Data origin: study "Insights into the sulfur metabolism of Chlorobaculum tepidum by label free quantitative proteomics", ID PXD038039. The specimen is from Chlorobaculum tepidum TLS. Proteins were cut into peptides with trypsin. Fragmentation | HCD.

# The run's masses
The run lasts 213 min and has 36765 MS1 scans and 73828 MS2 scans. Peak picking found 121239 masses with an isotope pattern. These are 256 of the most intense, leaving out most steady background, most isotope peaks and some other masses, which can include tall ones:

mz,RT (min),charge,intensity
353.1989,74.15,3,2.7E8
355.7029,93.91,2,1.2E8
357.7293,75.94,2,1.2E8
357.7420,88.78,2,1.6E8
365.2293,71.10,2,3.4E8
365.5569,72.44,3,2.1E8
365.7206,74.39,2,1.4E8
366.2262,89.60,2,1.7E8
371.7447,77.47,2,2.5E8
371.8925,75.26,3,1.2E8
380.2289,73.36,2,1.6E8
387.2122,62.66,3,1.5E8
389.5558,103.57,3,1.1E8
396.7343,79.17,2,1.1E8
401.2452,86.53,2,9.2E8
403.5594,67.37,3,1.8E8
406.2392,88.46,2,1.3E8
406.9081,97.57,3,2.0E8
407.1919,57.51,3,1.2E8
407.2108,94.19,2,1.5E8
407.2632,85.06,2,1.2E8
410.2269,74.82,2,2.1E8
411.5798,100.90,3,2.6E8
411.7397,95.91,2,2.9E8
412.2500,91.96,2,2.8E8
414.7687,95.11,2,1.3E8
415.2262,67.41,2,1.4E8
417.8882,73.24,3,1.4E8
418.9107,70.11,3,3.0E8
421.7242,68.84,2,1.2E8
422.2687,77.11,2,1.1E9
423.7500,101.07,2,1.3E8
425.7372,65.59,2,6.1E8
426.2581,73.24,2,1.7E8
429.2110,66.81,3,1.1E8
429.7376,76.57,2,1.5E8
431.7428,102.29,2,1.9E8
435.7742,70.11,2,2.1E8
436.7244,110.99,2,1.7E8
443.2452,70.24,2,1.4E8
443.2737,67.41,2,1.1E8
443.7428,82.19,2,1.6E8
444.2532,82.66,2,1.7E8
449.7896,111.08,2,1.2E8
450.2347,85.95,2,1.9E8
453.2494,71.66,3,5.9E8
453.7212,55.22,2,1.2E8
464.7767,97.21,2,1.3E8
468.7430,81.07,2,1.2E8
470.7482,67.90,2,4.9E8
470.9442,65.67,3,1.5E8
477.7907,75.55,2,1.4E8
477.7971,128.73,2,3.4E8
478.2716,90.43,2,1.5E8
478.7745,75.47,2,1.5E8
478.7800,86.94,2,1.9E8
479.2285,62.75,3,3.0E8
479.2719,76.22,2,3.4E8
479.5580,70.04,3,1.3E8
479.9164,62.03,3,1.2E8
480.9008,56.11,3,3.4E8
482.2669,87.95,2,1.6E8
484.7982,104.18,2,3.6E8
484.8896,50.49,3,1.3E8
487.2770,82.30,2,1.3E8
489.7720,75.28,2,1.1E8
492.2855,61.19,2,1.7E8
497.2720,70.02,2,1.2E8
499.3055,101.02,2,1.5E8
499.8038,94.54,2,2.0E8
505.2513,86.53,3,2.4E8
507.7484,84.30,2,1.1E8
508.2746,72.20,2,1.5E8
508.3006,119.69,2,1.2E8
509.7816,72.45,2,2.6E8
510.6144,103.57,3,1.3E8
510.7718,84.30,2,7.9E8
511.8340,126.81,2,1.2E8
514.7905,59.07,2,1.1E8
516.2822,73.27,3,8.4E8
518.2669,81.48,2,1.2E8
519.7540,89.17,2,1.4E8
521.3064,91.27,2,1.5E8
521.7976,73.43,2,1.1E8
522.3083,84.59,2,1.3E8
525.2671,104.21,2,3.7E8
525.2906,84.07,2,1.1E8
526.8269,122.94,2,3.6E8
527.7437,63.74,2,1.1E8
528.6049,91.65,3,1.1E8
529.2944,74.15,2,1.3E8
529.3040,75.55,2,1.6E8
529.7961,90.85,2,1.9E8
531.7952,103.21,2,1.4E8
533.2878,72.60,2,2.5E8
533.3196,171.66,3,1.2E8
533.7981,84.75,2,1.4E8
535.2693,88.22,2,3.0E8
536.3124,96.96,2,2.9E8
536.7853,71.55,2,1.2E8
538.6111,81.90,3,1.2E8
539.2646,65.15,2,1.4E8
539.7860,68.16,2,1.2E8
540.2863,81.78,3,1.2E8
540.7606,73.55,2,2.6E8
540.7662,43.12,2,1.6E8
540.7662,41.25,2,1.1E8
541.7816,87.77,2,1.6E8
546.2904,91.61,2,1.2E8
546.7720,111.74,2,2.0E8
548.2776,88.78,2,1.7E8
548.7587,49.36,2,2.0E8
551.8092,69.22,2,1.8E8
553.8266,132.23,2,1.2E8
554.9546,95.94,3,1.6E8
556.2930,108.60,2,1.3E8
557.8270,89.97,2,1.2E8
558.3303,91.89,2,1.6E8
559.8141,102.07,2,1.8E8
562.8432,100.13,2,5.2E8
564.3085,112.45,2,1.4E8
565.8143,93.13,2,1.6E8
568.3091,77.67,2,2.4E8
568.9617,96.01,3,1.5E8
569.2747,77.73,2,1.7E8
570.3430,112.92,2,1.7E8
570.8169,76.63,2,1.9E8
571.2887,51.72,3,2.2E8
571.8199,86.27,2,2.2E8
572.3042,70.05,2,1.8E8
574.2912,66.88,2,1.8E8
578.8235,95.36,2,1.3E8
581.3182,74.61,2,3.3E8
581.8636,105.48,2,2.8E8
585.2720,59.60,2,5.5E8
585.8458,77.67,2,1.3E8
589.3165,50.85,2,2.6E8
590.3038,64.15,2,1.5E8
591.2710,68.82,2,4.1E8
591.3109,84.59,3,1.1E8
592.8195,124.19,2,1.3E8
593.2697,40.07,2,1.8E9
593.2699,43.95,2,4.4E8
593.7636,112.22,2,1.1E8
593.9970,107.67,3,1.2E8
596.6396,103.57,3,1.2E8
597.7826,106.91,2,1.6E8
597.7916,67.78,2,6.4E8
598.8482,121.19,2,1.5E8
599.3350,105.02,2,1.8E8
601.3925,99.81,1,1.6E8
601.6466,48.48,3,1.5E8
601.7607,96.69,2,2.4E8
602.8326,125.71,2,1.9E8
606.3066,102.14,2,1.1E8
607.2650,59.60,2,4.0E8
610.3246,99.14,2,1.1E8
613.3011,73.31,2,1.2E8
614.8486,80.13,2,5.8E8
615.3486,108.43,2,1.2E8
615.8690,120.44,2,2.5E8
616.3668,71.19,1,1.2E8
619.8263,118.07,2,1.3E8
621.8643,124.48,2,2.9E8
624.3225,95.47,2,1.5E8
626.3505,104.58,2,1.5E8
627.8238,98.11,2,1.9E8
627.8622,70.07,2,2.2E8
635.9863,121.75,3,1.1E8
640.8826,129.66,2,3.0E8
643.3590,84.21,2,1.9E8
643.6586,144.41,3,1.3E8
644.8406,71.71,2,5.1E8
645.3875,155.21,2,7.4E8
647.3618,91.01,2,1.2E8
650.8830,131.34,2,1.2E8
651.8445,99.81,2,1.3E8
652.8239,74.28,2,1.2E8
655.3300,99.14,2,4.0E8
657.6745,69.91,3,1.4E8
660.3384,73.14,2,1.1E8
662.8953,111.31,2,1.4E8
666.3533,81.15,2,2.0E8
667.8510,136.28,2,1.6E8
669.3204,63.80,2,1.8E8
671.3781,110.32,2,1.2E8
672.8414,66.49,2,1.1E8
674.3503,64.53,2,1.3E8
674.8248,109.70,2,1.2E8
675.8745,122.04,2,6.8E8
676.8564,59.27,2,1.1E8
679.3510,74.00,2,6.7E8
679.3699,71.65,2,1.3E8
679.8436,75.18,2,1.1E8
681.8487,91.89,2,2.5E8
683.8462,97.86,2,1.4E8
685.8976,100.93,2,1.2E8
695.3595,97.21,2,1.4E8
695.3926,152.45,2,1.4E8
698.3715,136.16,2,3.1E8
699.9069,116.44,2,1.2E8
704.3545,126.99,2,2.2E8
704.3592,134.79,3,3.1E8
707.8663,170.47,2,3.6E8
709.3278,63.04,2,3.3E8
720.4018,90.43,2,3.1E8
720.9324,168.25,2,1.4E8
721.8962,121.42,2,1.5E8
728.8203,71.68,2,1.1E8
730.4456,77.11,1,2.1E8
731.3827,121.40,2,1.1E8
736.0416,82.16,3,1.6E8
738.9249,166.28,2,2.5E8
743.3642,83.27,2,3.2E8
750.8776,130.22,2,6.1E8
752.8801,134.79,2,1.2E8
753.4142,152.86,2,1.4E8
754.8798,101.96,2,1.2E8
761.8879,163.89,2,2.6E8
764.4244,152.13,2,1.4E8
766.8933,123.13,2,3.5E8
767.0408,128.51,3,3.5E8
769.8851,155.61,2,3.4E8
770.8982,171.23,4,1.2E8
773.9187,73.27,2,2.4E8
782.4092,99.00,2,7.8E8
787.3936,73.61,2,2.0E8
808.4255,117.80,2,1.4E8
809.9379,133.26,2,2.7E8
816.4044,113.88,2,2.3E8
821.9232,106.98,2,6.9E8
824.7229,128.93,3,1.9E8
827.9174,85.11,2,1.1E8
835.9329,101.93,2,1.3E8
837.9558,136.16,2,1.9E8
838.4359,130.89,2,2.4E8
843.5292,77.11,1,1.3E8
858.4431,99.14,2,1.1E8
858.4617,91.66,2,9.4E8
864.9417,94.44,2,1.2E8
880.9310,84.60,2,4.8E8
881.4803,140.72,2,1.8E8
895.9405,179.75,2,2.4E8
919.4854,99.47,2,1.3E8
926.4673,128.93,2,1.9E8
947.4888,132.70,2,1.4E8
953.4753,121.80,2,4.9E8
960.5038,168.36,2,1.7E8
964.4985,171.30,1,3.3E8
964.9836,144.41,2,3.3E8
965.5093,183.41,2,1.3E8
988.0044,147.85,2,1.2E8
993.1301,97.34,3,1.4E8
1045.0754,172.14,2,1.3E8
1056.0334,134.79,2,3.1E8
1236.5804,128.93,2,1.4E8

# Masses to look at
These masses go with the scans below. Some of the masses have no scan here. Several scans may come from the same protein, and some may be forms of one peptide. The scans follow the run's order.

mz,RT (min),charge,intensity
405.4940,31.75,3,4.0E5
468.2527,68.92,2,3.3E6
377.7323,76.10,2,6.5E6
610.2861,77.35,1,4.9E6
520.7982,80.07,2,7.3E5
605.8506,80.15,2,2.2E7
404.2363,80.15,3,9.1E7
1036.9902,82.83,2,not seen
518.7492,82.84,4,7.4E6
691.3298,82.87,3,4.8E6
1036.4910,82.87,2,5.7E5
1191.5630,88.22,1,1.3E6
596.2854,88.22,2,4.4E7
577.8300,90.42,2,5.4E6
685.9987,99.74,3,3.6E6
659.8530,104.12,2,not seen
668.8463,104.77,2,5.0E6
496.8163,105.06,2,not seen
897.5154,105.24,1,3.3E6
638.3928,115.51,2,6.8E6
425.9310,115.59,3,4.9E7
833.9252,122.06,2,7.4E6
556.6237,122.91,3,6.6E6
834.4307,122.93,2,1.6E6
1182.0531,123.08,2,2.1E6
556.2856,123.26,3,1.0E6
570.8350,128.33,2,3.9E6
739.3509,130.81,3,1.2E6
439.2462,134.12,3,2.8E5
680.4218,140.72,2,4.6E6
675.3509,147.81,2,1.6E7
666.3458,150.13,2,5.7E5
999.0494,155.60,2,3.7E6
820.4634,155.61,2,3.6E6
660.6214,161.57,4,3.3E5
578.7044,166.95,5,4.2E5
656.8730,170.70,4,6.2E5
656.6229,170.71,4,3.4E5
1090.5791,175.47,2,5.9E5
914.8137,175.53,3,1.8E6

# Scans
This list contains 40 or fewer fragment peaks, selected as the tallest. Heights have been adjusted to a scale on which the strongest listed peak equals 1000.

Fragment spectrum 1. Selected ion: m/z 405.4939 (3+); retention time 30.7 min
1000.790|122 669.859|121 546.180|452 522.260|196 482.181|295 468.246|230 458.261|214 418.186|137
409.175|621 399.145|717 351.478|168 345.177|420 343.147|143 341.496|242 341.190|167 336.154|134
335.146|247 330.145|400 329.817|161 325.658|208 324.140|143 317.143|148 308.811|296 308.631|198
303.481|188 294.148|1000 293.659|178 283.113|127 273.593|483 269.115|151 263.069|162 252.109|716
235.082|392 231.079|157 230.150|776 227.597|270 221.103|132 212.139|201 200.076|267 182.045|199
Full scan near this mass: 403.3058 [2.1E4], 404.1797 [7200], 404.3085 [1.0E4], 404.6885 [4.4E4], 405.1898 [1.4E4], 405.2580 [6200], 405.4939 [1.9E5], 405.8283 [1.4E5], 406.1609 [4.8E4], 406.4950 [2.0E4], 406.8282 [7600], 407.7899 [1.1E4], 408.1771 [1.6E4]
Potential peptides: no peptide assigned

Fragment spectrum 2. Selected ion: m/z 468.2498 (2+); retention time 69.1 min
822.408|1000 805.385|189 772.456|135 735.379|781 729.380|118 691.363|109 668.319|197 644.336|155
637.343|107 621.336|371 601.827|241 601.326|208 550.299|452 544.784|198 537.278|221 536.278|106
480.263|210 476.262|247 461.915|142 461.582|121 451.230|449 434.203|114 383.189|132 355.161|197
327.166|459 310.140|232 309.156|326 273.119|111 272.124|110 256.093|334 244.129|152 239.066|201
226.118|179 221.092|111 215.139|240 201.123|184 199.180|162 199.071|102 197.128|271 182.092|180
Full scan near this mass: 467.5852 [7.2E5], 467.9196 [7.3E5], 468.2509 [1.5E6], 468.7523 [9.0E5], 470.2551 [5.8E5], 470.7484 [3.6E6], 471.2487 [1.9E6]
Potential peptides: {"LSNAVFER": "99%"}
Protein: Heat-inducible transcription repressor HrcA (hrcA, Q8KCD6)
Peak assignments: b2 201.123, int SNA 273.119, y3-17 434.203, y3 451.230, y4 550.299, y5 621.336, y6 735.379, y7-17 805.385, y7 822.408

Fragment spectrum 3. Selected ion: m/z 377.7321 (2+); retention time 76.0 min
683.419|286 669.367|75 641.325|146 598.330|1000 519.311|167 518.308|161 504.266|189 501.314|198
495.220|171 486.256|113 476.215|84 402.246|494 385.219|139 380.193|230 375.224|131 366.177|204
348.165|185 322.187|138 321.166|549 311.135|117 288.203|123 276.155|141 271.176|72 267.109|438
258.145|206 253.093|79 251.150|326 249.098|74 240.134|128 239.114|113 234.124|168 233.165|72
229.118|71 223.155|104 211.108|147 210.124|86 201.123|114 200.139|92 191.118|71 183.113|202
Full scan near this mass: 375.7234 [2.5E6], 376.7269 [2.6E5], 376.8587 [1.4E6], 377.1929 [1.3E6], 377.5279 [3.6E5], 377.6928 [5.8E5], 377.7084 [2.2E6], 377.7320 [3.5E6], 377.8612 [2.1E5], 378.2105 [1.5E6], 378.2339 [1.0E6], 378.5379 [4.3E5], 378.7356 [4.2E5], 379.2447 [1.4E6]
Potential peptides: {"ALS[-18.0106]VNLR": "85%", "another sequence or form": "15%"}
Protein: Large ribosomal subunit protein bL25 (rplY, Q8KCQ1)
Peak assignments: y2-17 271.176, y2 288.203, y3-17 385.219, y3 402.246, y4 501.314, y6 683.419

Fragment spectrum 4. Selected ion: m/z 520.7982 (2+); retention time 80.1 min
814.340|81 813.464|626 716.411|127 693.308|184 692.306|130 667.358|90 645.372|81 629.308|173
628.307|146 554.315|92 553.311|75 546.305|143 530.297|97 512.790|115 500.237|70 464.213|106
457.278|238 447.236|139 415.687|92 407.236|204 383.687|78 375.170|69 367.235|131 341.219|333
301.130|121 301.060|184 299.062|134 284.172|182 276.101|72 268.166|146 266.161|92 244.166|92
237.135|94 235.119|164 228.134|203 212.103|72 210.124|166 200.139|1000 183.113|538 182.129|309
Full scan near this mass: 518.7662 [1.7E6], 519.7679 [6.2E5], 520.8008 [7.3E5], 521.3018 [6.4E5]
Potential peptides: {"QVPAVVYHK": "99%"}
Protein: Large ribosomal subunit protein bL25 (rplY, Q8KCQ1)
Peak assignments: a2 200.139, b2-18 210.124, b2 228.134, y2-18 266.161, int VPA 268.166, y2 284.172, int VPAV 367.235, y7^2 407.236, y3 447.236, int PAVVY 530.297, y4 546.305, y5 645.372, int PAVVYH 667.358, y6 716.411, y7 813.464

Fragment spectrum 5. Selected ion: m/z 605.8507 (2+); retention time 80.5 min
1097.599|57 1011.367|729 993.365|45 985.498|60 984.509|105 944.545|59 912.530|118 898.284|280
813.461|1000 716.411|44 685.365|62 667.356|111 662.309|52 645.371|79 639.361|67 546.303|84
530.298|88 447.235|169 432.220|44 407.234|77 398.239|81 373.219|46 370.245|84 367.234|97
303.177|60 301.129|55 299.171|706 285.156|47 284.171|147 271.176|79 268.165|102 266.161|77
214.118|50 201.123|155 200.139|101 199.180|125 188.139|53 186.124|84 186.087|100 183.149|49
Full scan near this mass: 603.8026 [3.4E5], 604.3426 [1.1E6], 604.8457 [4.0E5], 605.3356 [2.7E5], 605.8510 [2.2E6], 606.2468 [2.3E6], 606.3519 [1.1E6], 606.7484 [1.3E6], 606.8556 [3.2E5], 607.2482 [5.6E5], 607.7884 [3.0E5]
Against scan 4, this peptide measures about 170.11 Da heavier. The peaks in common include scan 4's y2, y3, y4, y5, y6, y7 and y7^2. Moved by the same mass: scan 4's b2 to 398.239 (b4 here).
Potential peptides: {"LGQVPAVVYHK": "99%"}
Protein: Large ribosomal subunit protein bL25 (rplY, Q8KCQ1)
Peak assignments: int GQ 186.087, y2-18 266.161, int VPA 268.165, a3 271.176, y2 284.171, int GQV 285.156, b3 299.171, int YH 301.129, int VPAV 367.234, a4 370.245, b4 398.239, y7^2 407.234, y3 447.235, int PAVVY 530.298, y4 546.303, y5 645.371, int PAVVYH 667.356, y6 716.411, y7 813.461, y8 912.530, y10 1097.599

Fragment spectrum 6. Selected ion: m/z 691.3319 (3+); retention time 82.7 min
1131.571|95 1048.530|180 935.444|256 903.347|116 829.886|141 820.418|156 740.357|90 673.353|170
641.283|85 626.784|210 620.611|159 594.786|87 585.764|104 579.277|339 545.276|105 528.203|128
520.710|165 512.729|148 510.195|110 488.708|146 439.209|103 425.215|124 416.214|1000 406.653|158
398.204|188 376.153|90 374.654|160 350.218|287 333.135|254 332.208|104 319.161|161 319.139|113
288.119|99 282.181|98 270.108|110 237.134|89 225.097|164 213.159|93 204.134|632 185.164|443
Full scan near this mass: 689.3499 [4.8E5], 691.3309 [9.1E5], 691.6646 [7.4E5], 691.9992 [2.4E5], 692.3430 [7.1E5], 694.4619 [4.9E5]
Potential peptides: {"LVHSSESHM[+15.9949]IDLQYPDGK": "99%"}
Protein: Large ribosomal subunit protein bL25 (rplY, Q8KCQ1)
Peak assignments: a2 185.164, y2 204.134, b2 213.159, int HS 225.097, int VH 237.134, int PDG 270.108, y3 319.161, b3-18 332.208, b3 350.218, int M[+15.9949]ID 376.153, y4-18 398.204, y4 416.214, b8^2 439.209, b9^2 512.729, y5 579.277, y16^3 620.611, b11^2 626.784, b7 740.357, y7 820.418, y8 935.444, y9 1048.530, y10-64 1131.571

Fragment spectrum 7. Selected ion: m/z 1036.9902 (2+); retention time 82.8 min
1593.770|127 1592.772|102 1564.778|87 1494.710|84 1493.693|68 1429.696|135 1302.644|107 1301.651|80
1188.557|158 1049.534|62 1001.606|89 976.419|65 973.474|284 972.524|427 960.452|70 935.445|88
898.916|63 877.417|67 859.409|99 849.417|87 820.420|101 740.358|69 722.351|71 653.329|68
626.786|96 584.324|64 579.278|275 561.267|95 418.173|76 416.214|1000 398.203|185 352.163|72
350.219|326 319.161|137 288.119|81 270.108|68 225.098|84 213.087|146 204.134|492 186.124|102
Potential peptides: {"LVHSSESHM[+15.9949]IDLQYPDGK via the M+1 peak": "99%"}
Protein: Large ribosomal subunit protein bL25 (rplY, Q8KCQ1)
Peak assignments: y2-18 186.124, y2 204.134, int PD 213.087, int HS 225.098, int PDG 270.108, y3 319.161, b3 350.219, y4-18 398.203, y4 416.214, y5-18 561.267, y5 579.278, b11^2 626.786, b6 653.329, b7-18 722.351, b7 740.358, y7 820.420, a8 849.417, b8-18 859.409, b8 877.417, y8 935.445, b9-64 960.452, b11-64 1188.557, b12-64 1301.651, b12-64 13C 1302.644, b13 1493.693, b14-64 1592.772, b14-64 13C 1593.770

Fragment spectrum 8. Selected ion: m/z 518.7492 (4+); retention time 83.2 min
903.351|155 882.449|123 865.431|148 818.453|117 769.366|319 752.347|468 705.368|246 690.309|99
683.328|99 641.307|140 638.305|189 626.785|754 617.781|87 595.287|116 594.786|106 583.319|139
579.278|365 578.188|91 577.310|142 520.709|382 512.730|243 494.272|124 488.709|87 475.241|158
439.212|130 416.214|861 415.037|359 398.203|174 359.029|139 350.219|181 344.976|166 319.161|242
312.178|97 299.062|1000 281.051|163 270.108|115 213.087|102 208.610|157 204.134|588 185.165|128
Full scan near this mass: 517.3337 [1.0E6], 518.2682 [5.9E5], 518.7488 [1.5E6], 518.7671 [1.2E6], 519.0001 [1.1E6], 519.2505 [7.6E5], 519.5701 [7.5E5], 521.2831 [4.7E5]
The same neutral mass as scan 6, at another charge. The peaks in common include that scan's b3, b8^2, b9^2, b11^2, y2, y3, y4 and y5.
Potential peptides: {"LVHSSESHM[+15.9949]IDLQYPDGK": "99%"}
Protein: Large ribosomal subunit protein bL25 (rplY, Q8KCQ1)
Peak assignments: a2 185.165, y2 204.134, y4^2 208.610, int PD 213.087, int PDG 270.108, y3 319.161, b3 350.219, y4-18 398.203, y4 416.214, b8^2 439.212, b9^2 512.730, y5 579.278, b11-18^2 617.781, b11^2 626.785, b12^2 683.328, y6-17 690.309
Probably co-isolated: M[+15.9949]SNNDLLNYYHR (3+, m/z 519.24): y2 312.178, y3 475.241, b5 578.188, y4 638.305, y5 752.347, y6 865.431

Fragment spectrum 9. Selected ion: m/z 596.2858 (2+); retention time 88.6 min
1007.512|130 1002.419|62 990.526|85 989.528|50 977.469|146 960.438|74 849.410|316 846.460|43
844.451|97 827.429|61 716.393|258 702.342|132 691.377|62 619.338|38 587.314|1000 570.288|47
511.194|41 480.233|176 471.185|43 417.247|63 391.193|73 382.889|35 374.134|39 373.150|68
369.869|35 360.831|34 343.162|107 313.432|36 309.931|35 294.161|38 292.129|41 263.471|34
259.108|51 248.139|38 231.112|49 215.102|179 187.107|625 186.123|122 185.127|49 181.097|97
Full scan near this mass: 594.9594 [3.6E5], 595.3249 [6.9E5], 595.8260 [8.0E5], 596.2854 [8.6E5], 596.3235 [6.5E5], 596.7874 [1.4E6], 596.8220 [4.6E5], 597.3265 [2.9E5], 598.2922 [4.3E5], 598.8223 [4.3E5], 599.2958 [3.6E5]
Potential peptides: {"DVQFDPVTDR": "99%"}
Protein: Large ribosomal subunit protein bL25 (rplY, Q8KCQ1)
Peak assignments: a2 187.107, b2 215.102, y5^2 294.161, b3 343.162, y3 391.193, y8-18^2 480.233, y5-17 570.288, y5 587.314, y6 702.342, y7 849.410, y8-17 960.438, y8 977.469
Probably co-isolated: LAYQEGLIER (2+, m/z 596.32): b2 185.127, y3 417.247, y6 716.393, y7 844.451, y8 1007.512

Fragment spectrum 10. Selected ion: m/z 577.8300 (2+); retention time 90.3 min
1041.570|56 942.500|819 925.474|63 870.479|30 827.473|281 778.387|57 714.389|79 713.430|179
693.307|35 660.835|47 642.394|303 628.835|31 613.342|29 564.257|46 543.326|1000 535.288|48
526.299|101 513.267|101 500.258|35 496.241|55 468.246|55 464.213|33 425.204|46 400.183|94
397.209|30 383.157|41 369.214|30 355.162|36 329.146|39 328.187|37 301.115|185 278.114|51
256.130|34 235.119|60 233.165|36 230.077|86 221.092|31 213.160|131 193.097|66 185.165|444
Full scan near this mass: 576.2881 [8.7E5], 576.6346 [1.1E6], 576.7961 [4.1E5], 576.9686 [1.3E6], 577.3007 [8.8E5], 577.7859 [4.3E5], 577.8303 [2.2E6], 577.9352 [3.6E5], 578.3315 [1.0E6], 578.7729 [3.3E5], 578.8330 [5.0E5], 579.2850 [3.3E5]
Potential peptides: {"LVDNAVPSALR": "99%"}
Protein: Heat-inducible transcription repressor HrcA (hrcA, Q8KCD6)
Peak assignments: a2 185.165, b2 213.160, int DN 230.077, int PSA 256.130, int DNA 301.115, b3 328.187, int VDN 329.146, int PSAL 369.214, int VDNA 400.183, b4-17 425.204, b5-17 496.241, b5 513.267, y5-17 526.299, y5 543.326, y6 642.394, y7 713.430, y8 827.473, y9-17 925.474, y9 942.500, y10 1041.570

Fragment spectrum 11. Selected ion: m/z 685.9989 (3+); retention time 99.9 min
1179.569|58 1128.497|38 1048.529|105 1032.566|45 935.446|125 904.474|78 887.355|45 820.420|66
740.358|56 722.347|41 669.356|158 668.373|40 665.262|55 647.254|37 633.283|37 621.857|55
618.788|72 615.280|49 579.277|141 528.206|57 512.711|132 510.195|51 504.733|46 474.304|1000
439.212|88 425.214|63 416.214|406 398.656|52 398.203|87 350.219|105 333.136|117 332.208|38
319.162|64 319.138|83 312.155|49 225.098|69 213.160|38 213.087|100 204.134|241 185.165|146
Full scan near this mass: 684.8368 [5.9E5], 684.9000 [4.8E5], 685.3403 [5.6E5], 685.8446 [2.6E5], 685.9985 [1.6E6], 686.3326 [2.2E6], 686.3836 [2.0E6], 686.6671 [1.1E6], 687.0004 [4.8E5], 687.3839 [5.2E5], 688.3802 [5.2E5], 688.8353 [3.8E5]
Compared with scan 8, the neutral mass is about 15.99 Da lighter. Shared peaks include that scan's b3, b8^2, y2, y3, y4 and y5. Moved by the same mass, divided by the ion's charge: scan 8's b9^2 to 504.733, b11^2 to 618.788.
Potential peptides: {"LVHSSESHMIDLQYPDGK": "99%"}
Protein: Large ribosomal subunit protein bL25 (rplY, Q8KCQ1)
Peak assignments: a2 185.165, y2 204.134, int PD 213.087, b2 213.160, int HS 225.098, y3 319.162, b3-18 332.208, b3 350.219, y4-18 398.203, y4 416.214, b8^2 439.212, b9^2 504.733, y5 579.277, y16^3 615.280, b11^2 618.788, b7-18 722.347, b7 740.358, y7 820.420, y8 935.446, y9 1048.529, y10 1179.569

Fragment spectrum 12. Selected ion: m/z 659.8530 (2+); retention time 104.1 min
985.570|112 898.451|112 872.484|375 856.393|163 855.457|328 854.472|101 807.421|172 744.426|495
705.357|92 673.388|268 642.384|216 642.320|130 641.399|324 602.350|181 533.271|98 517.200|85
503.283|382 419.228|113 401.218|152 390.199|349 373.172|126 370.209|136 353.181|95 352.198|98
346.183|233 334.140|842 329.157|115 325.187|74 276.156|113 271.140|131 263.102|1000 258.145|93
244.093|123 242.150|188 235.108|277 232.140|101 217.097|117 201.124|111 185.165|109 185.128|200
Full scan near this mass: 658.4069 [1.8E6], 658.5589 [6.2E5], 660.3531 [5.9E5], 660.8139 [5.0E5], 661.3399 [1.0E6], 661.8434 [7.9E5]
Potential peptides: {"FDAIQAAVINEK": "99%"}
Protein: DegT/DnrJ/EryC1/StrS family protein (CT1477, Q8KCE5)
Peak assignments: int AI 185.128, a2 235.108, int IQ 242.150, int NE 244.093, y2-18 258.145, b2 263.102, int QAA 271.140, y2 276.156, b3 334.140, int QAAV 370.209, y3-17 373.172, y3 390.199, y4 503.283, y5 602.350, y6 673.388, y7 744.426, y8-18 854.472, y8-17 855.457, y8 872.484, y9 985.570

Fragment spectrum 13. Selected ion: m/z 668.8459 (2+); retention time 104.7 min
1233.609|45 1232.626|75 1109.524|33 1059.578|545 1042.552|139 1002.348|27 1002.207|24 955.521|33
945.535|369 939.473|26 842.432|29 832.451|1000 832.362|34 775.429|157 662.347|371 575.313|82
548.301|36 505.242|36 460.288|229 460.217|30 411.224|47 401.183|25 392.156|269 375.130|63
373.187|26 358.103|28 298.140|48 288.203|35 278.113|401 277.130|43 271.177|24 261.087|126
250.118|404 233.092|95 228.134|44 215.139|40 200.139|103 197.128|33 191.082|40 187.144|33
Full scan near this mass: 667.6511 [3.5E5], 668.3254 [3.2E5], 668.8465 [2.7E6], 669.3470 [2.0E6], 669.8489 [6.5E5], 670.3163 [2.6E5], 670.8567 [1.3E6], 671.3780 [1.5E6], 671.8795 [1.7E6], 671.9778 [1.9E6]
Potential peptides: {"NYNLGLSDATIR": "99%"}
Protein: Heat-inducible transcription repressor HrcA (hrcA, Q8KCD6)
Peak assignments: int TI-28 187.144, int TI-18 197.128, int NL-28 200.139, int TI 215.139, int NL 228.134, a2 250.118, b2-17 261.087, y2-17 271.177, b2 278.113, y2 288.203, b3-17 375.130, b3 392.156, y4 460.288, b4 505.242, y5 575.313, y6 662.347, y7 775.429, y8 832.451, y9 945.535, y10-17 1042.552, y10 1059.578

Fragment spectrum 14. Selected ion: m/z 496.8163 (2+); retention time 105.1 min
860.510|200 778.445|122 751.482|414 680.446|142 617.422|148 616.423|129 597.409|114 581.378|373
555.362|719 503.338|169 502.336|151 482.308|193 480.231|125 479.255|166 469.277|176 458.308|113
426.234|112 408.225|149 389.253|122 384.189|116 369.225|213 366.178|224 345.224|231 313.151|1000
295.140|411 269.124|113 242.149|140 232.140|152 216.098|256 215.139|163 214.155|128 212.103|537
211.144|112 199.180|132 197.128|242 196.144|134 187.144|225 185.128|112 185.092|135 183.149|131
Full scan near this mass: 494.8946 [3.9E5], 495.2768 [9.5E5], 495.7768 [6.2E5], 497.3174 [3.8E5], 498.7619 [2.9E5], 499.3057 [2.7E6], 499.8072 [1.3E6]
Potential peptides: {"QLAVVLPPR": "99%"}
Protein: Heat-inducible transcription repressor HrcA (hrcA, Q8KCD6)
Peak assignments: a2 214.155, b2 242.149, y3 369.225, y4 482.308, y5 581.378, y6 680.446, y7 751.482

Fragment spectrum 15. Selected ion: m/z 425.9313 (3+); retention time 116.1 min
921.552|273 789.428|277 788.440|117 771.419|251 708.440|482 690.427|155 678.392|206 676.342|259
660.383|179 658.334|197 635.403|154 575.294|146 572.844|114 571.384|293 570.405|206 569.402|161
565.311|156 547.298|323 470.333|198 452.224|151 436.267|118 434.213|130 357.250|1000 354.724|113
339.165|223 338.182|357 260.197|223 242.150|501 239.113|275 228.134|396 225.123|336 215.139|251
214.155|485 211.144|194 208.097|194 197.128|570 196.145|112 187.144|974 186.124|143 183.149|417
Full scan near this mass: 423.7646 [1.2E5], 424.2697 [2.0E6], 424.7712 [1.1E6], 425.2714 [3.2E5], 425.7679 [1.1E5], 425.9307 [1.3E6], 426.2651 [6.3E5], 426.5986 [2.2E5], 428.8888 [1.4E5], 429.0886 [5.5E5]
Potential peptides: {"IQINVHTLPLK": "99%"}
Protein: Large ribosomal subunit protein bL25 (rplY, Q8KCQ1)
Peak assignments: int LP-28 183.149, int TL-28 187.144, int TL-18 197.128, int LP 211.144, a2 214.155, int TL 215.139, b2-17 225.123, int IN 228.134, int HT 239.113, b2 242.150, y2 260.197, int VHT 338.182, y6^2 354.724, y3 357.250, int NVHT 452.224, y4 470.333, y5 571.384, y10-18^2 572.844, y6-18 690.427, y6 708.440, b7-18 788.440, b7-17 789.428, y8 921.552

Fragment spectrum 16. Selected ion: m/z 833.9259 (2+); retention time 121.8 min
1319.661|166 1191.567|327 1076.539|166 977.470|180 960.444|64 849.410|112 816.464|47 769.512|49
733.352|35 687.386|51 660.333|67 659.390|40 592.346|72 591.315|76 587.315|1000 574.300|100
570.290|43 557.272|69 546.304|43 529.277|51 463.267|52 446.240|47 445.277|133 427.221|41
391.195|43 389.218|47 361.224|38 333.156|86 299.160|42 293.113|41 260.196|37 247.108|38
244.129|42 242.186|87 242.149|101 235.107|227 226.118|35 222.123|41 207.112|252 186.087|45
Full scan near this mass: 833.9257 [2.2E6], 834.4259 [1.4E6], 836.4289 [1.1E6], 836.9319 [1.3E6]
Relative to scan 9, the neutral mass is about 475.28 Da heavier. Shared peaks include scan 9's y3, y5, y7 and y8.
Potential peptides: {"SFIKDVQFDPVTDR": "99%"}
Protein: Large ribosomal subunit protein bL25 (rplY, Q8KCQ1)
Peak assignments: a2 207.112, b2 235.107, int IK 242.186, int KD 244.129, y3 391.195, y5-17 570.290, y5 587.315, b5 591.315, y11^2 660.333, y7 849.410, y8-17 960.444, y8 977.470, y9 1076.539, y10 1191.567, y11 1319.661

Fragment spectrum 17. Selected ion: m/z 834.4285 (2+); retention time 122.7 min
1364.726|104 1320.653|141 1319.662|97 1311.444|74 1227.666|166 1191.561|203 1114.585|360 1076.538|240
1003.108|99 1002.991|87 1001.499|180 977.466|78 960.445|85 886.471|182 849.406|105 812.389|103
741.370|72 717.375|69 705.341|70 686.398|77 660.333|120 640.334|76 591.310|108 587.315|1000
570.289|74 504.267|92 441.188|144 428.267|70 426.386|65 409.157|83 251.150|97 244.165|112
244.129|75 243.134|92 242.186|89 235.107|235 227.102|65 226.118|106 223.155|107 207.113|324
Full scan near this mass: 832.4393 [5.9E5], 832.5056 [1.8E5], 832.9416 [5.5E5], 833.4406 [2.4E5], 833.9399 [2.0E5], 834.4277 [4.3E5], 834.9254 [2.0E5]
Potential peptides: {"SFIKDVQFDPVTDR via the M+1 peak": "99%"}
Protein: Large ribosomal subunit protein bL25 (rplY, Q8KCQ1)
Peak assignments: a2 207.113, b2 235.107, int IK 242.186, int KD 244.129, y5-17 570.289, y5 587.315, b5 591.310, y11^2 660.333, y7 849.406, y8-17 960.445, y8 977.466, y9 1076.538, y10 1191.561, y11 1319.662

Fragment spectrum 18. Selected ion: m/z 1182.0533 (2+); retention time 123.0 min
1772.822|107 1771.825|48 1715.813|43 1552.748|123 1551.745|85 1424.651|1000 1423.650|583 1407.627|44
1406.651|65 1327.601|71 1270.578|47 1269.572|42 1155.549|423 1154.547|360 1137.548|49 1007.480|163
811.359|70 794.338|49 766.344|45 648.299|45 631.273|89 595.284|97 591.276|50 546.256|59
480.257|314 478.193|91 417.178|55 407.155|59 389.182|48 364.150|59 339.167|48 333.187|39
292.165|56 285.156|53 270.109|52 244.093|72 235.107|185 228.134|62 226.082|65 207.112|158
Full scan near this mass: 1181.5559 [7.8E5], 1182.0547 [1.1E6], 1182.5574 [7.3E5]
Potential peptides: {"AYENLGYKPGDFPVSEDFSAR via the M+1 peak": "99%"}
Protein: DegT/DnrJ/EryC1/StrS family protein (CT1477, Q8KCE5)
Peak assignments: a2 207.112, int EN-18 226.082, int NL 228.134, b2 235.107, int EN 244.093, int PGD 270.109, int NLG 285.156, int YK 292.165, y3 333.187, b3 364.150, int YEN 407.155, int PGDF 417.178, b4 478.193, y4 480.257, b5 591.276, y5 595.284, b6-17 631.273, b6 648.299, b7-17 794.338, b7 811.359, y9 1007.480, y10 1154.547, y10 13C 1155.549, y11 1269.572, y11 13C 1270.578, y13 1423.650, y13 13C 1424.651, b14 1551.745, b14 13C 1552.748, y16 1771.825, y16 13C 1772.822

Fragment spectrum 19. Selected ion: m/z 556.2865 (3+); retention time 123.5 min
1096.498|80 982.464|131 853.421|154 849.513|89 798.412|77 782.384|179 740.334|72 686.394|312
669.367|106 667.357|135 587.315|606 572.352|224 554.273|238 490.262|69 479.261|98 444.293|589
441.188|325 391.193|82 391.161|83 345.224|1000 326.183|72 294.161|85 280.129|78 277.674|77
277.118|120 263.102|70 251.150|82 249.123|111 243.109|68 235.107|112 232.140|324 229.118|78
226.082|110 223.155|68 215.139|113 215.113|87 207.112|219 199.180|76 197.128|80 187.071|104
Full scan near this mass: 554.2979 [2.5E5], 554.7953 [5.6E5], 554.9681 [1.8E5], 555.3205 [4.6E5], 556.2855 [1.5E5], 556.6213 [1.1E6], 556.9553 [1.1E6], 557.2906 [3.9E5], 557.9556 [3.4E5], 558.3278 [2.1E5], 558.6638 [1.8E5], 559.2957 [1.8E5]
The same neutral mass as scan 16, at another charge, but 2 min later. Recurring here: scan 16's b2, y3 and y5.
Potential peptides: {"SFIKDVQFDPVTDR": "90%"}
Protein: Large ribosomal subunit protein bL25 (rplY, Q8KCQ1)
Peak assignments: a2 207.112, b2 235.107, y5^2 294.161, y3 391.193, y4 490.262, y5 587.315

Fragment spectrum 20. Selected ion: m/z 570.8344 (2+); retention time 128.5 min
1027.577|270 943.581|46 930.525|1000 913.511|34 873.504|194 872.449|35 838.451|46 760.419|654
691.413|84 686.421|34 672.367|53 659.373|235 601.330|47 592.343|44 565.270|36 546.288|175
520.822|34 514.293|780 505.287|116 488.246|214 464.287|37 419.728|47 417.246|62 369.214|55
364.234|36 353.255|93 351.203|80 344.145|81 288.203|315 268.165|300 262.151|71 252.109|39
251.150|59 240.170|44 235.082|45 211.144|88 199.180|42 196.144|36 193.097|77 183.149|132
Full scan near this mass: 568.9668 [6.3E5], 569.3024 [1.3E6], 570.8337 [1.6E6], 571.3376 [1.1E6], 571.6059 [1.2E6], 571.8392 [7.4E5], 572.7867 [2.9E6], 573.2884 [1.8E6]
Potential peptides: {"LPGLTLEEIR": "99%"}
Protein: Heat-inducible transcription repressor HrcA (hrcA, Q8KCD6)
Peak assignments: a2 183.149, b2 211.144, a3 240.170, b3 268.165, y2 288.203, int PGLT 369.214, y3 417.246, b5-18 464.287, y9-18^2 505.287, y9^2 514.293, y4 546.288, y5 659.373, y6 760.419, y7 873.504, y8 930.525, y9 1027.577

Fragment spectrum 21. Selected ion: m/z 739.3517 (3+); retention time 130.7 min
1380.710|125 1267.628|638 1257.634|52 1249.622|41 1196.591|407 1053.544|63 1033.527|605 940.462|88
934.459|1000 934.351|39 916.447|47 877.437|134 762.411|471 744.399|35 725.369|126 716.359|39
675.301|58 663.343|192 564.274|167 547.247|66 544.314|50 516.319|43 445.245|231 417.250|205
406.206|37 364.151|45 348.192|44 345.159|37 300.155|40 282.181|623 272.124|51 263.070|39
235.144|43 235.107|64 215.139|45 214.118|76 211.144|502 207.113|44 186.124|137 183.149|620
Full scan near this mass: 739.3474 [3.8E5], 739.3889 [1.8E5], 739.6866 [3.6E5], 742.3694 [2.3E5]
Potential peptides: {"NVMADLEADGFISQPHTSAGR": "90%"}
Protein: Heat-inducible transcription repressor HrcA (hrcA, Q8KCD6)
Peak assignments: a2 186.124, b2 214.118, b3 345.159, y7 725.369, y9 940.462, y10 1053.544, y12 1257.634

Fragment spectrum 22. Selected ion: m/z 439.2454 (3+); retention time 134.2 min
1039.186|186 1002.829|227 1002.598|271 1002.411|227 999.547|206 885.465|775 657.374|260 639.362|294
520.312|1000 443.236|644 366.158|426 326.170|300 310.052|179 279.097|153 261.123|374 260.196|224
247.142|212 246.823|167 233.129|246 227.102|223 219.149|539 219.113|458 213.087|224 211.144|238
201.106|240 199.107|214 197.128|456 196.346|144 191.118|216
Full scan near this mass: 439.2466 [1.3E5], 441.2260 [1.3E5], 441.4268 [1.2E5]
Potential peptides: {"VFALPMHPYLK": "99%"}
Protein: DegT/DnrJ/EryC1/StrS family protein (CT1477, Q8KCE5)
Peak assignments: a2 219.149, b2 247.142, y2 260.196, int PMH 366.158, y7^2 443.236, y4 520.312, y5 657.374, y7 885.465

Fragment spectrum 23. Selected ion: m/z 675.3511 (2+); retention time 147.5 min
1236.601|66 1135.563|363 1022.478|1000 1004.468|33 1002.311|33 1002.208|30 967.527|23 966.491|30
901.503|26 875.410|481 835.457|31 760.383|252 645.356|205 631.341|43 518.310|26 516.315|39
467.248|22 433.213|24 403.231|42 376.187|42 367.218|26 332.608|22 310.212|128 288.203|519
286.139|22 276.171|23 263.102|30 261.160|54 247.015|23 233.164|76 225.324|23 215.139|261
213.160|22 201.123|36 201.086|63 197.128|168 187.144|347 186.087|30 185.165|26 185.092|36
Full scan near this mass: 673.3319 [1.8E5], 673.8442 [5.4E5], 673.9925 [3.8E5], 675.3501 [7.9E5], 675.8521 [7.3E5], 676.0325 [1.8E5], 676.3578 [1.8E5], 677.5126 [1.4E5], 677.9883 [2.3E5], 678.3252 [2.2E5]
Potential peptides: {"LTIFDDELDLR": "99%"}
Protein: DegT/DnrJ/EryC1/StrS family protein (CT1477, Q8KCE5)
Peak assignments: a2 187.144, b2-18 197.128, b2 215.139, int IF-28 233.164, int IF 261.160, int FD 263.102, y2 288.203, b3-18 310.212, int IFD 376.187, y3 403.231, y4 516.315, y5 645.356, y6 760.383, y7 875.410, y8-18 1004.468, y8 1022.478, y9 1135.563, y10 1236.601

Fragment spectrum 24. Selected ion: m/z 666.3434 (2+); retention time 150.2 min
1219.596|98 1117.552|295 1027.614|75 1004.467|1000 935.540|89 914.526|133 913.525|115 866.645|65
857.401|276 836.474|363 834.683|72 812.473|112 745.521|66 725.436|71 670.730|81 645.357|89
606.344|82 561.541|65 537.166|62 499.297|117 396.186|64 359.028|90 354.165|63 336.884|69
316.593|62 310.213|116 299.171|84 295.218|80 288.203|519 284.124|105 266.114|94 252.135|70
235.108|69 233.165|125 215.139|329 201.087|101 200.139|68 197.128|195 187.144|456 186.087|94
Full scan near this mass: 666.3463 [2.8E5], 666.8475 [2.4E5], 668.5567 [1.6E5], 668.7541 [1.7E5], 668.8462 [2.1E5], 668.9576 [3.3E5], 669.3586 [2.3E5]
Potential peptides: {"LTIFD[-18.0106]DELDLR": "45%", "LTIFDD[-18.0106]ELDLR": "45%", "another sequence or form": "10%"}
Localization is not certain.
Protein: DegT/DnrJ/EryC1/StrS family protein (CT1477, Q8KCE5)
Peak assignments, assuming the first: a2 187.144, b2-18 197.128, b2 215.139, y2 288.203, b3-18 310.213, y5 645.357, y7 857.401, y8 1004.467, y9 1117.552

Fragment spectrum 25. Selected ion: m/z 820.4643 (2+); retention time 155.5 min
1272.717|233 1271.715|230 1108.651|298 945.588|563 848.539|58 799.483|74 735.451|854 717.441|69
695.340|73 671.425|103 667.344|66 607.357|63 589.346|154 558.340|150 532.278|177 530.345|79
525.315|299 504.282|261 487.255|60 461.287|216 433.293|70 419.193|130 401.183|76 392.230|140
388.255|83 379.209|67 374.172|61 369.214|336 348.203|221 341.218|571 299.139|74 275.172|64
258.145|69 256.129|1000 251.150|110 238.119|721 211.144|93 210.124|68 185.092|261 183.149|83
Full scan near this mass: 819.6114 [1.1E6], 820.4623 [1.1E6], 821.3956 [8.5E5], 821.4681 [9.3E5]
Potential peptides: {"PSAIYYPIPLHLQK": "99%"}
Protein: DegT/DnrJ/EryC1/StrS family protein (CT1477, Q8KCE5)
Peak assignments: int PI-28 183.149, b2 185.092, int PI 211.144, b3-18 238.119, int LH 251.150, b3 256.129, y2-17 258.145, y2 275.172, a4 341.218, int PLH 348.203, b4 369.214, int HLQ 379.209, y3 388.255, int IPLH 461.287, a5 504.282, y4 525.315, b5 532.278, int PIPLH 558.340, int PLHLQ 589.346, a6 667.344, int PIPLHL 671.425, b6 695.340, y6 735.451, y7 848.539, y8 945.588, y9 1108.651, y10 1271.715, y10 13C 1272.717

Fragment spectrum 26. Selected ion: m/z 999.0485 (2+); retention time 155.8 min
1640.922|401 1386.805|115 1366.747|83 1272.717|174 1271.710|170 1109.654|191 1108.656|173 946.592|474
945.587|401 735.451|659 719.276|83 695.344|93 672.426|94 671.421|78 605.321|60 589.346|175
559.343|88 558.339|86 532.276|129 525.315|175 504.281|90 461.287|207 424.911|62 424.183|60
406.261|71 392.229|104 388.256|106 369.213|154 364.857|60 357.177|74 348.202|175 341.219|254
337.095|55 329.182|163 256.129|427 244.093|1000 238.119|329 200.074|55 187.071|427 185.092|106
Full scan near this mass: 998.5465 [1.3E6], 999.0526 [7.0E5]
Potential peptides: {"DAGIPSAIYYPIPLHLQK via the M+1 peak": "99%"}
Protein: DegT/DnrJ/EryC1/StrS family protein (CT1477, Q8KCE5)
Peak assignments: int PS 185.092, b2 187.071, int PSA-18 238.119, b3 244.093, int PSA 256.129, a4 329.182, int PLH 348.202, b4 357.177, int IPSA 369.213, y3 388.256, int YYP 424.183, int IPLH 461.287, y4 525.315, int PSAIY 532.276, int PIPLH 558.339, int PIPLH 13C 559.343, int PLHLQ 589.346, int PIPLHL 671.421, int PIPLHL 13C 672.426, int PSAIYY 695.344, y6 735.451, y8 945.587, y8 13C 946.592, y9 1108.656, y9 13C 1109.654, y10 1271.710, y10 13C 1272.717

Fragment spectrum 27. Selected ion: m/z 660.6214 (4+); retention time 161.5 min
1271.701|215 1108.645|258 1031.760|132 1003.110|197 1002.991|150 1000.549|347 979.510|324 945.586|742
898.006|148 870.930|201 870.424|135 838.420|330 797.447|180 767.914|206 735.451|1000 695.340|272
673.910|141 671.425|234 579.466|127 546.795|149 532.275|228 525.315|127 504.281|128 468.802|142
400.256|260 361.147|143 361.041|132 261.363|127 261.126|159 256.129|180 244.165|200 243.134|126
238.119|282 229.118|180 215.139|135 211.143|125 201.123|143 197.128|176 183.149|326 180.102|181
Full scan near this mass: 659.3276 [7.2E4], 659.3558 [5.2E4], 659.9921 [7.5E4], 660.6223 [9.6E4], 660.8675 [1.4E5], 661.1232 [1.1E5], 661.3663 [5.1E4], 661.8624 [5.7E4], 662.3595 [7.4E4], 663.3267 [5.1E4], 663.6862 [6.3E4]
Relative to scan 25, the neutral mass is about 999.54 Da heavier. The peaks in common include that scan's y4, y6, y8, y9 and y10.
Potential peptides: {"LM[+15.9949]AALKDAGIPSAIYYPIPLHLQK": "90%"}
Protein: DegT/DnrJ/EryC1/StrS family protein (CT1477, Q8KCE5)
Peak assignments: b2-64 197.128, int PSA-18 238.119, int PSA 256.129, b2 261.126, y4 525.315, int PSAIY 532.275, int PIPLHL 671.425, int PSAIYY 695.340, y6 735.451, b9-17 870.424, y8 945.586, b10 1000.549, y9 1108.645, y10 1271.701

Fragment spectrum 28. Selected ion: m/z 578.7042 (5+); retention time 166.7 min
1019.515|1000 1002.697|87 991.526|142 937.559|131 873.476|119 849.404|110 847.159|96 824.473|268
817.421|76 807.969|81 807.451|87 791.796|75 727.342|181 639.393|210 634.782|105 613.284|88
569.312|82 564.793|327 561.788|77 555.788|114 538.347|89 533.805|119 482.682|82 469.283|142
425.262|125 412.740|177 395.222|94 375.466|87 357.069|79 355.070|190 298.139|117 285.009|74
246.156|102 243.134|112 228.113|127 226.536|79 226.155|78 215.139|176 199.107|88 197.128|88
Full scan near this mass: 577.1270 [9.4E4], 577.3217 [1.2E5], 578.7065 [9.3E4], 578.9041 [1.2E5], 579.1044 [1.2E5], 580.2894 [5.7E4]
Potential peptides: {"GKPEAMPEHFTIDVSALELGQTLHIR": "90%"}
Protein: Large ribosomal subunit protein bL25 (rplY, Q8KCQ1)
Peak assignments: int PEA 298.139, y7^2 412.740, y3 425.262, y8^2 469.283, y9^2 533.805, y4 538.347, b11^2 613.284, y5 639.393, b13^2 727.342, y7-17 807.451, y7 824.473, y8 937.559

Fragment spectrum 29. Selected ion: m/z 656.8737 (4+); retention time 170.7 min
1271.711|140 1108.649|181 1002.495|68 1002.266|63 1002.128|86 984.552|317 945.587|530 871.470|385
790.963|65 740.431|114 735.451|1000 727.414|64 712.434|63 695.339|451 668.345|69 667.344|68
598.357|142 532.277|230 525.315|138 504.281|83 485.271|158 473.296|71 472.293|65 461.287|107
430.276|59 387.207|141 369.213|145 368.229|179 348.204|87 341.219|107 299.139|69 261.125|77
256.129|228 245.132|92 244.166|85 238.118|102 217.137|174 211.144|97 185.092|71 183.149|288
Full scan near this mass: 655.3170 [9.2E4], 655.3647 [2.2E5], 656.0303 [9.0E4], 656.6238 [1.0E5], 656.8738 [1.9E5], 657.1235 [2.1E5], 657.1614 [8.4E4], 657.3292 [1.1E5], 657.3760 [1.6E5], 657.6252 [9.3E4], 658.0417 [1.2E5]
Potential peptides: {"LMAALKDAGIPSAIYYPIPLHLQK via the M+1 peak": "90%"}
Protein: DegT/DnrJ/EryC1/StrS family protein (CT1477, Q8KCE5)
Peak assignments: int IP-28 183.149, int PS 185.092, int IP 211.144, a2 217.137, int PSA-18 238.118, b2 245.132, int PSA 256.129, int YP 261.125, int PLH 348.204, y6^2 368.229, int IPSA 369.213, b4 387.207, int IPLH 461.287, y8^2 473.296, y4 525.315, int PSAIY 532.277, int PSAIYY 695.339, y6 735.451, b9 871.470, y8 945.587, b10 984.552, y9 1108.649, y10 1271.711

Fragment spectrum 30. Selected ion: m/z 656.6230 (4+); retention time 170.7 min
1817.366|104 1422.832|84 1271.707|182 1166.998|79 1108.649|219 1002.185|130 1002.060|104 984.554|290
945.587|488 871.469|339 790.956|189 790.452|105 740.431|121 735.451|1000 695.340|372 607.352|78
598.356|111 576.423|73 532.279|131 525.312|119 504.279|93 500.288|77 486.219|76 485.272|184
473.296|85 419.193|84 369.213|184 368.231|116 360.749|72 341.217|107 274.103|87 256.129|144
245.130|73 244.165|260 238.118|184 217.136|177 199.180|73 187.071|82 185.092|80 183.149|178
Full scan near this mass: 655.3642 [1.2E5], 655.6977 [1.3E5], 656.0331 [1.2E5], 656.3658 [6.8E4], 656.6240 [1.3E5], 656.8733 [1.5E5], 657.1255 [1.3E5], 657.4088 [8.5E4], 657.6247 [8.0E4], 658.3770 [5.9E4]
Compared with scan 27, this peptide measures about 15.99 Da lighter. Shared peaks include that scan's y4, y6, y8, y9 and y10. Moved by the same mass: scan 27's b2 to 245.130, b10 to 984.554.
Potential peptides: {"LMAALKDAGIPSAIYYPIPLHLQK": "90%"}
Protein: DegT/DnrJ/EryC1/StrS family protein (CT1477, Q8KCE5)
Peak assignments: int PS 185.092, int DA 187.071, a2 217.136, int PSA-18 238.118, b2 245.130, int PSA 256.129, y6^2 368.231, int IPSA 369.213, y8^2 473.296, b5 500.288, y4 525.312, int PSAIY 532.279, int PSAIYY 695.340, y6 735.451, b9 871.469, y8 945.587, b10 984.554, y9 1108.649, y10 1271.707

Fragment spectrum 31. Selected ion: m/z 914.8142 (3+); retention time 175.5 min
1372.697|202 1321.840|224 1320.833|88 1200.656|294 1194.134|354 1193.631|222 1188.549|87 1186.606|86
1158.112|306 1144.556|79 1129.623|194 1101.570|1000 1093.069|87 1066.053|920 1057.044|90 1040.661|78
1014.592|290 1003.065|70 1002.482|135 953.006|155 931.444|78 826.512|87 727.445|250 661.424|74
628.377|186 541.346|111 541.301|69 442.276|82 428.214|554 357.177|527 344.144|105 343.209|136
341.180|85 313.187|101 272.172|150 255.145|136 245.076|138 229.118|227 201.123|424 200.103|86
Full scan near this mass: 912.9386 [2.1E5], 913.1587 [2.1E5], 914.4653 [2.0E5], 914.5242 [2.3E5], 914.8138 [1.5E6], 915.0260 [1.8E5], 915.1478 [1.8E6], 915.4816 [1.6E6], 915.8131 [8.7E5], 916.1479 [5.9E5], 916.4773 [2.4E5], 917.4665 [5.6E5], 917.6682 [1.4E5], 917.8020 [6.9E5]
Potential peptides: {"DLQAIAPEGVQILGDADTSVVSVVAPR plus a sodium ion in place of a proton (+21.982 Da), site not determined": "90%"}
Protein: Large ribosomal subunit protein bL25 (rplY, Q8KCQ1)
Peak assignments: int QA 200.103, a2 201.123, b2 229.118, y2-17 255.145, y2 272.172, int LQA 313.187, y3 343.209, b3 357.177, b4 428.214, y4 442.276, b5 541.301, y5 541.346, y6 628.377, y7 727.445, y8 826.512, y10 1014.592, y21-18^2 1057.044, y21^2 1066.053, y22^2 1101.570, y11 1129.623, b11 1144.556, y23^2 1158.112, y24^2 1193.631, y24^2 13C 1194.134, y12 1200.656, y14 1372.697

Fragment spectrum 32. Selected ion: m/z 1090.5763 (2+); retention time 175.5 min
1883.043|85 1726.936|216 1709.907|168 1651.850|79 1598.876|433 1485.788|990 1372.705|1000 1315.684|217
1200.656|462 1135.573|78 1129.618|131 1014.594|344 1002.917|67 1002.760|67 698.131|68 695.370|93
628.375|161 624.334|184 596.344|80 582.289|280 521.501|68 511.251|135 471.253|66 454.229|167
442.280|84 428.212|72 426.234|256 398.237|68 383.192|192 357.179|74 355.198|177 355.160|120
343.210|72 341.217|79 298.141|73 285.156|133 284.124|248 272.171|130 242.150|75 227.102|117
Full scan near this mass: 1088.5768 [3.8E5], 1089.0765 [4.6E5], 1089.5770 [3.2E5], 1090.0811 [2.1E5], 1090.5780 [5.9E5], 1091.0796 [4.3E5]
Relative to scan 31, the neutral mass is about 562.28 Da lighter. Shared peaks include that scan's y2, y3, y4, y6, y10, y11, y12 and y14.
Potential peptides: {"APEGVQILGDADTSVVSVVAPR": "99%"}
Protein: Large ribosomal subunit protein bL25 (rplY, Q8KCQ1)
Peak assignments: int PE 227.102, int QI 242.150, y2 272.171, int PEG 284.124, int GVQ 285.156, b3 298.141, int VQI 341.217, y3 343.210, b4 355.160, int LGDA 357.179, int PEGV 383.192, int GVQI 398.237, a5 426.234, y4 442.280, b5 454.229, int PEGVQ 511.251, b6 582.289, int PEGVQI 624.334, y6 628.375, b7 695.370, y10 1014.594, y11 1129.618, y12 1200.656, y13 1315.684, y14 1372.705, y15 1485.788, y16 1598.876, y17-17 1709.907, y17 1726.936, y19 1883.043

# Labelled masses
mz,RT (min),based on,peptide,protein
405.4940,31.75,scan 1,unknown,-
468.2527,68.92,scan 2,LSNAVFER,hrcA
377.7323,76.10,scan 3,ALS[-18.0106]VNLR,rplY
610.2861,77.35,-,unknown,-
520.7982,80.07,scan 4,QVPAVVYHK,rplY
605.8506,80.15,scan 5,LGQVPAVVYHK,rplY
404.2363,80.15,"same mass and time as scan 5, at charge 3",LGQVPAVVYHK,rplY
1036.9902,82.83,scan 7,LVHSSESHM[+15.9949]IDLQYPDGK via the M+1 peak,rplY
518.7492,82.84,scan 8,LVHSSESHM[+15.9949]IDLQYPDGK,rplY
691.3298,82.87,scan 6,LVHSSESHM[+15.9949]IDLQYPDGK,rplY
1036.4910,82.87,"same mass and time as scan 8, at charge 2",LVHSSESHM[+15.9949]IDLQYPDGK,rplY
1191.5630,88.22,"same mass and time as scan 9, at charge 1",DVQFDPVTDR,rplY
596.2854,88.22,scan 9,DVQFDPVTDR,rplY
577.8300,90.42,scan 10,LVDNAVPSALR,hrcA
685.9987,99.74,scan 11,LVHSSESHMIDLQYPDGK,rplY
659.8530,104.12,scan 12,FDAIQAAVINEK,DegT/DnrJ/EryC1/StrS family protein (Q8KCE5)
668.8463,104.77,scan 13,NYNLGLSDATIR,hrcA
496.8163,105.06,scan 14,QLAVVLPPR,hrcA
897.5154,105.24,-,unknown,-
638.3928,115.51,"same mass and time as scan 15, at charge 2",IQINVHTLPLK,rplY
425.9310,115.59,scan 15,IQINVHTLPLK,rplY
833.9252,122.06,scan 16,SFIKDVQFDPVTDR,rplY
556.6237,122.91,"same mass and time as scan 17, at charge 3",SFIKDVQFDPVTDR via the M+1 peak,rplY
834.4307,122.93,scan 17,SFIKDVQFDPVTDR via the M+1 peak,rplY
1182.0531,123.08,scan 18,AYENLGYKPGDFPVSEDFSAR via the M+1 peak,DegT/DnrJ/EryC1/StrS family protein (Q8KCE5)
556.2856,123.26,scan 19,SFIKDVQFDPVTDR,rplY
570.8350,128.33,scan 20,LPGLTLEEIR,hrcA
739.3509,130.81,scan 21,NVMADLEADGFISQPHTSAGR,hrcA
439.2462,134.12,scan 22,VFALPMHPYLK,DegT/DnrJ/EryC1/StrS family protein (Q8KCE5)
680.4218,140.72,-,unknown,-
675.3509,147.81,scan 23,LTIFDDELDLR,DegT/DnrJ/EryC1/StrS family protein (Q8KCE5)
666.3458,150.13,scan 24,LTIFD[-18.0106]DELDLR (site uncertain),DegT/DnrJ/EryC1/StrS family protein (Q8KCE5)
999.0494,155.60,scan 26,DAGIPSAIYYPIPLHLQK via the M+1 peak,DegT/DnrJ/EryC1/StrS family protein (Q8KCE5)
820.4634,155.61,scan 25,PSAIYYPIPLHLQK,DegT/DnrJ/EryC1/StrS family protein (Q8KCE5)
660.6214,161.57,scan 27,LM[+15.9949]AALKDAGIPSAIYYPIPLHLQK,DegT/DnrJ/EryC1/StrS family protein (Q8KCE5)
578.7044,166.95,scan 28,GKPEAMPEHFTIDVSALELGQTLHIR,rplY
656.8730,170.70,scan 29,LMAALKDAGIPSAIYYPIPLHLQK via the M+1 peak,DegT/DnrJ/EryC1/StrS family protein (Q8KCE5)
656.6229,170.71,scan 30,LMAALKDAGIPSAIYYPIPLHLQK,DegT/DnrJ/EryC1/StrS family protein (Q8KCE5)
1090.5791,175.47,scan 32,APEGVQILGDADTSVVSVVAPR,rplY
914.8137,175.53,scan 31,"DLQAIAPEGVQILGDADTSVVSVVAPR, carrying a sodium ion in place of a proton (+21.982 Da) at an undetermined site",rplY

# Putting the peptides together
- Scans 2, 10, 13, 14, 20 and 21: 6 peptides of Heat-inducible transcription repressor HrcA (hrcA, Q8KCD6). These scans cover residues 36-68, 128-144, 193-202 and 275-285 of its 356 residues.
- Scans 3, 4, 5, 6, 7, 8, 9, 11, 15, 16, 17, 19, 28, 31 and 32: 10 peptides of Large ribosomal subunit protein bL25 (rplY, Q8KCQ1). These scans cover residues 5-11, 24-34, 51-68, 72-85 and 122-185 of its 199 residues.
- Scans 12, 18, 22, 23, 24, 25, 26, 27, 29 and 30: 7 peptides of DegT/DnrJ/EryC1/StrS family protein (CT1477, Q8KCE5). These scans cover residues 236-258 and 302-357 of its 371 residues.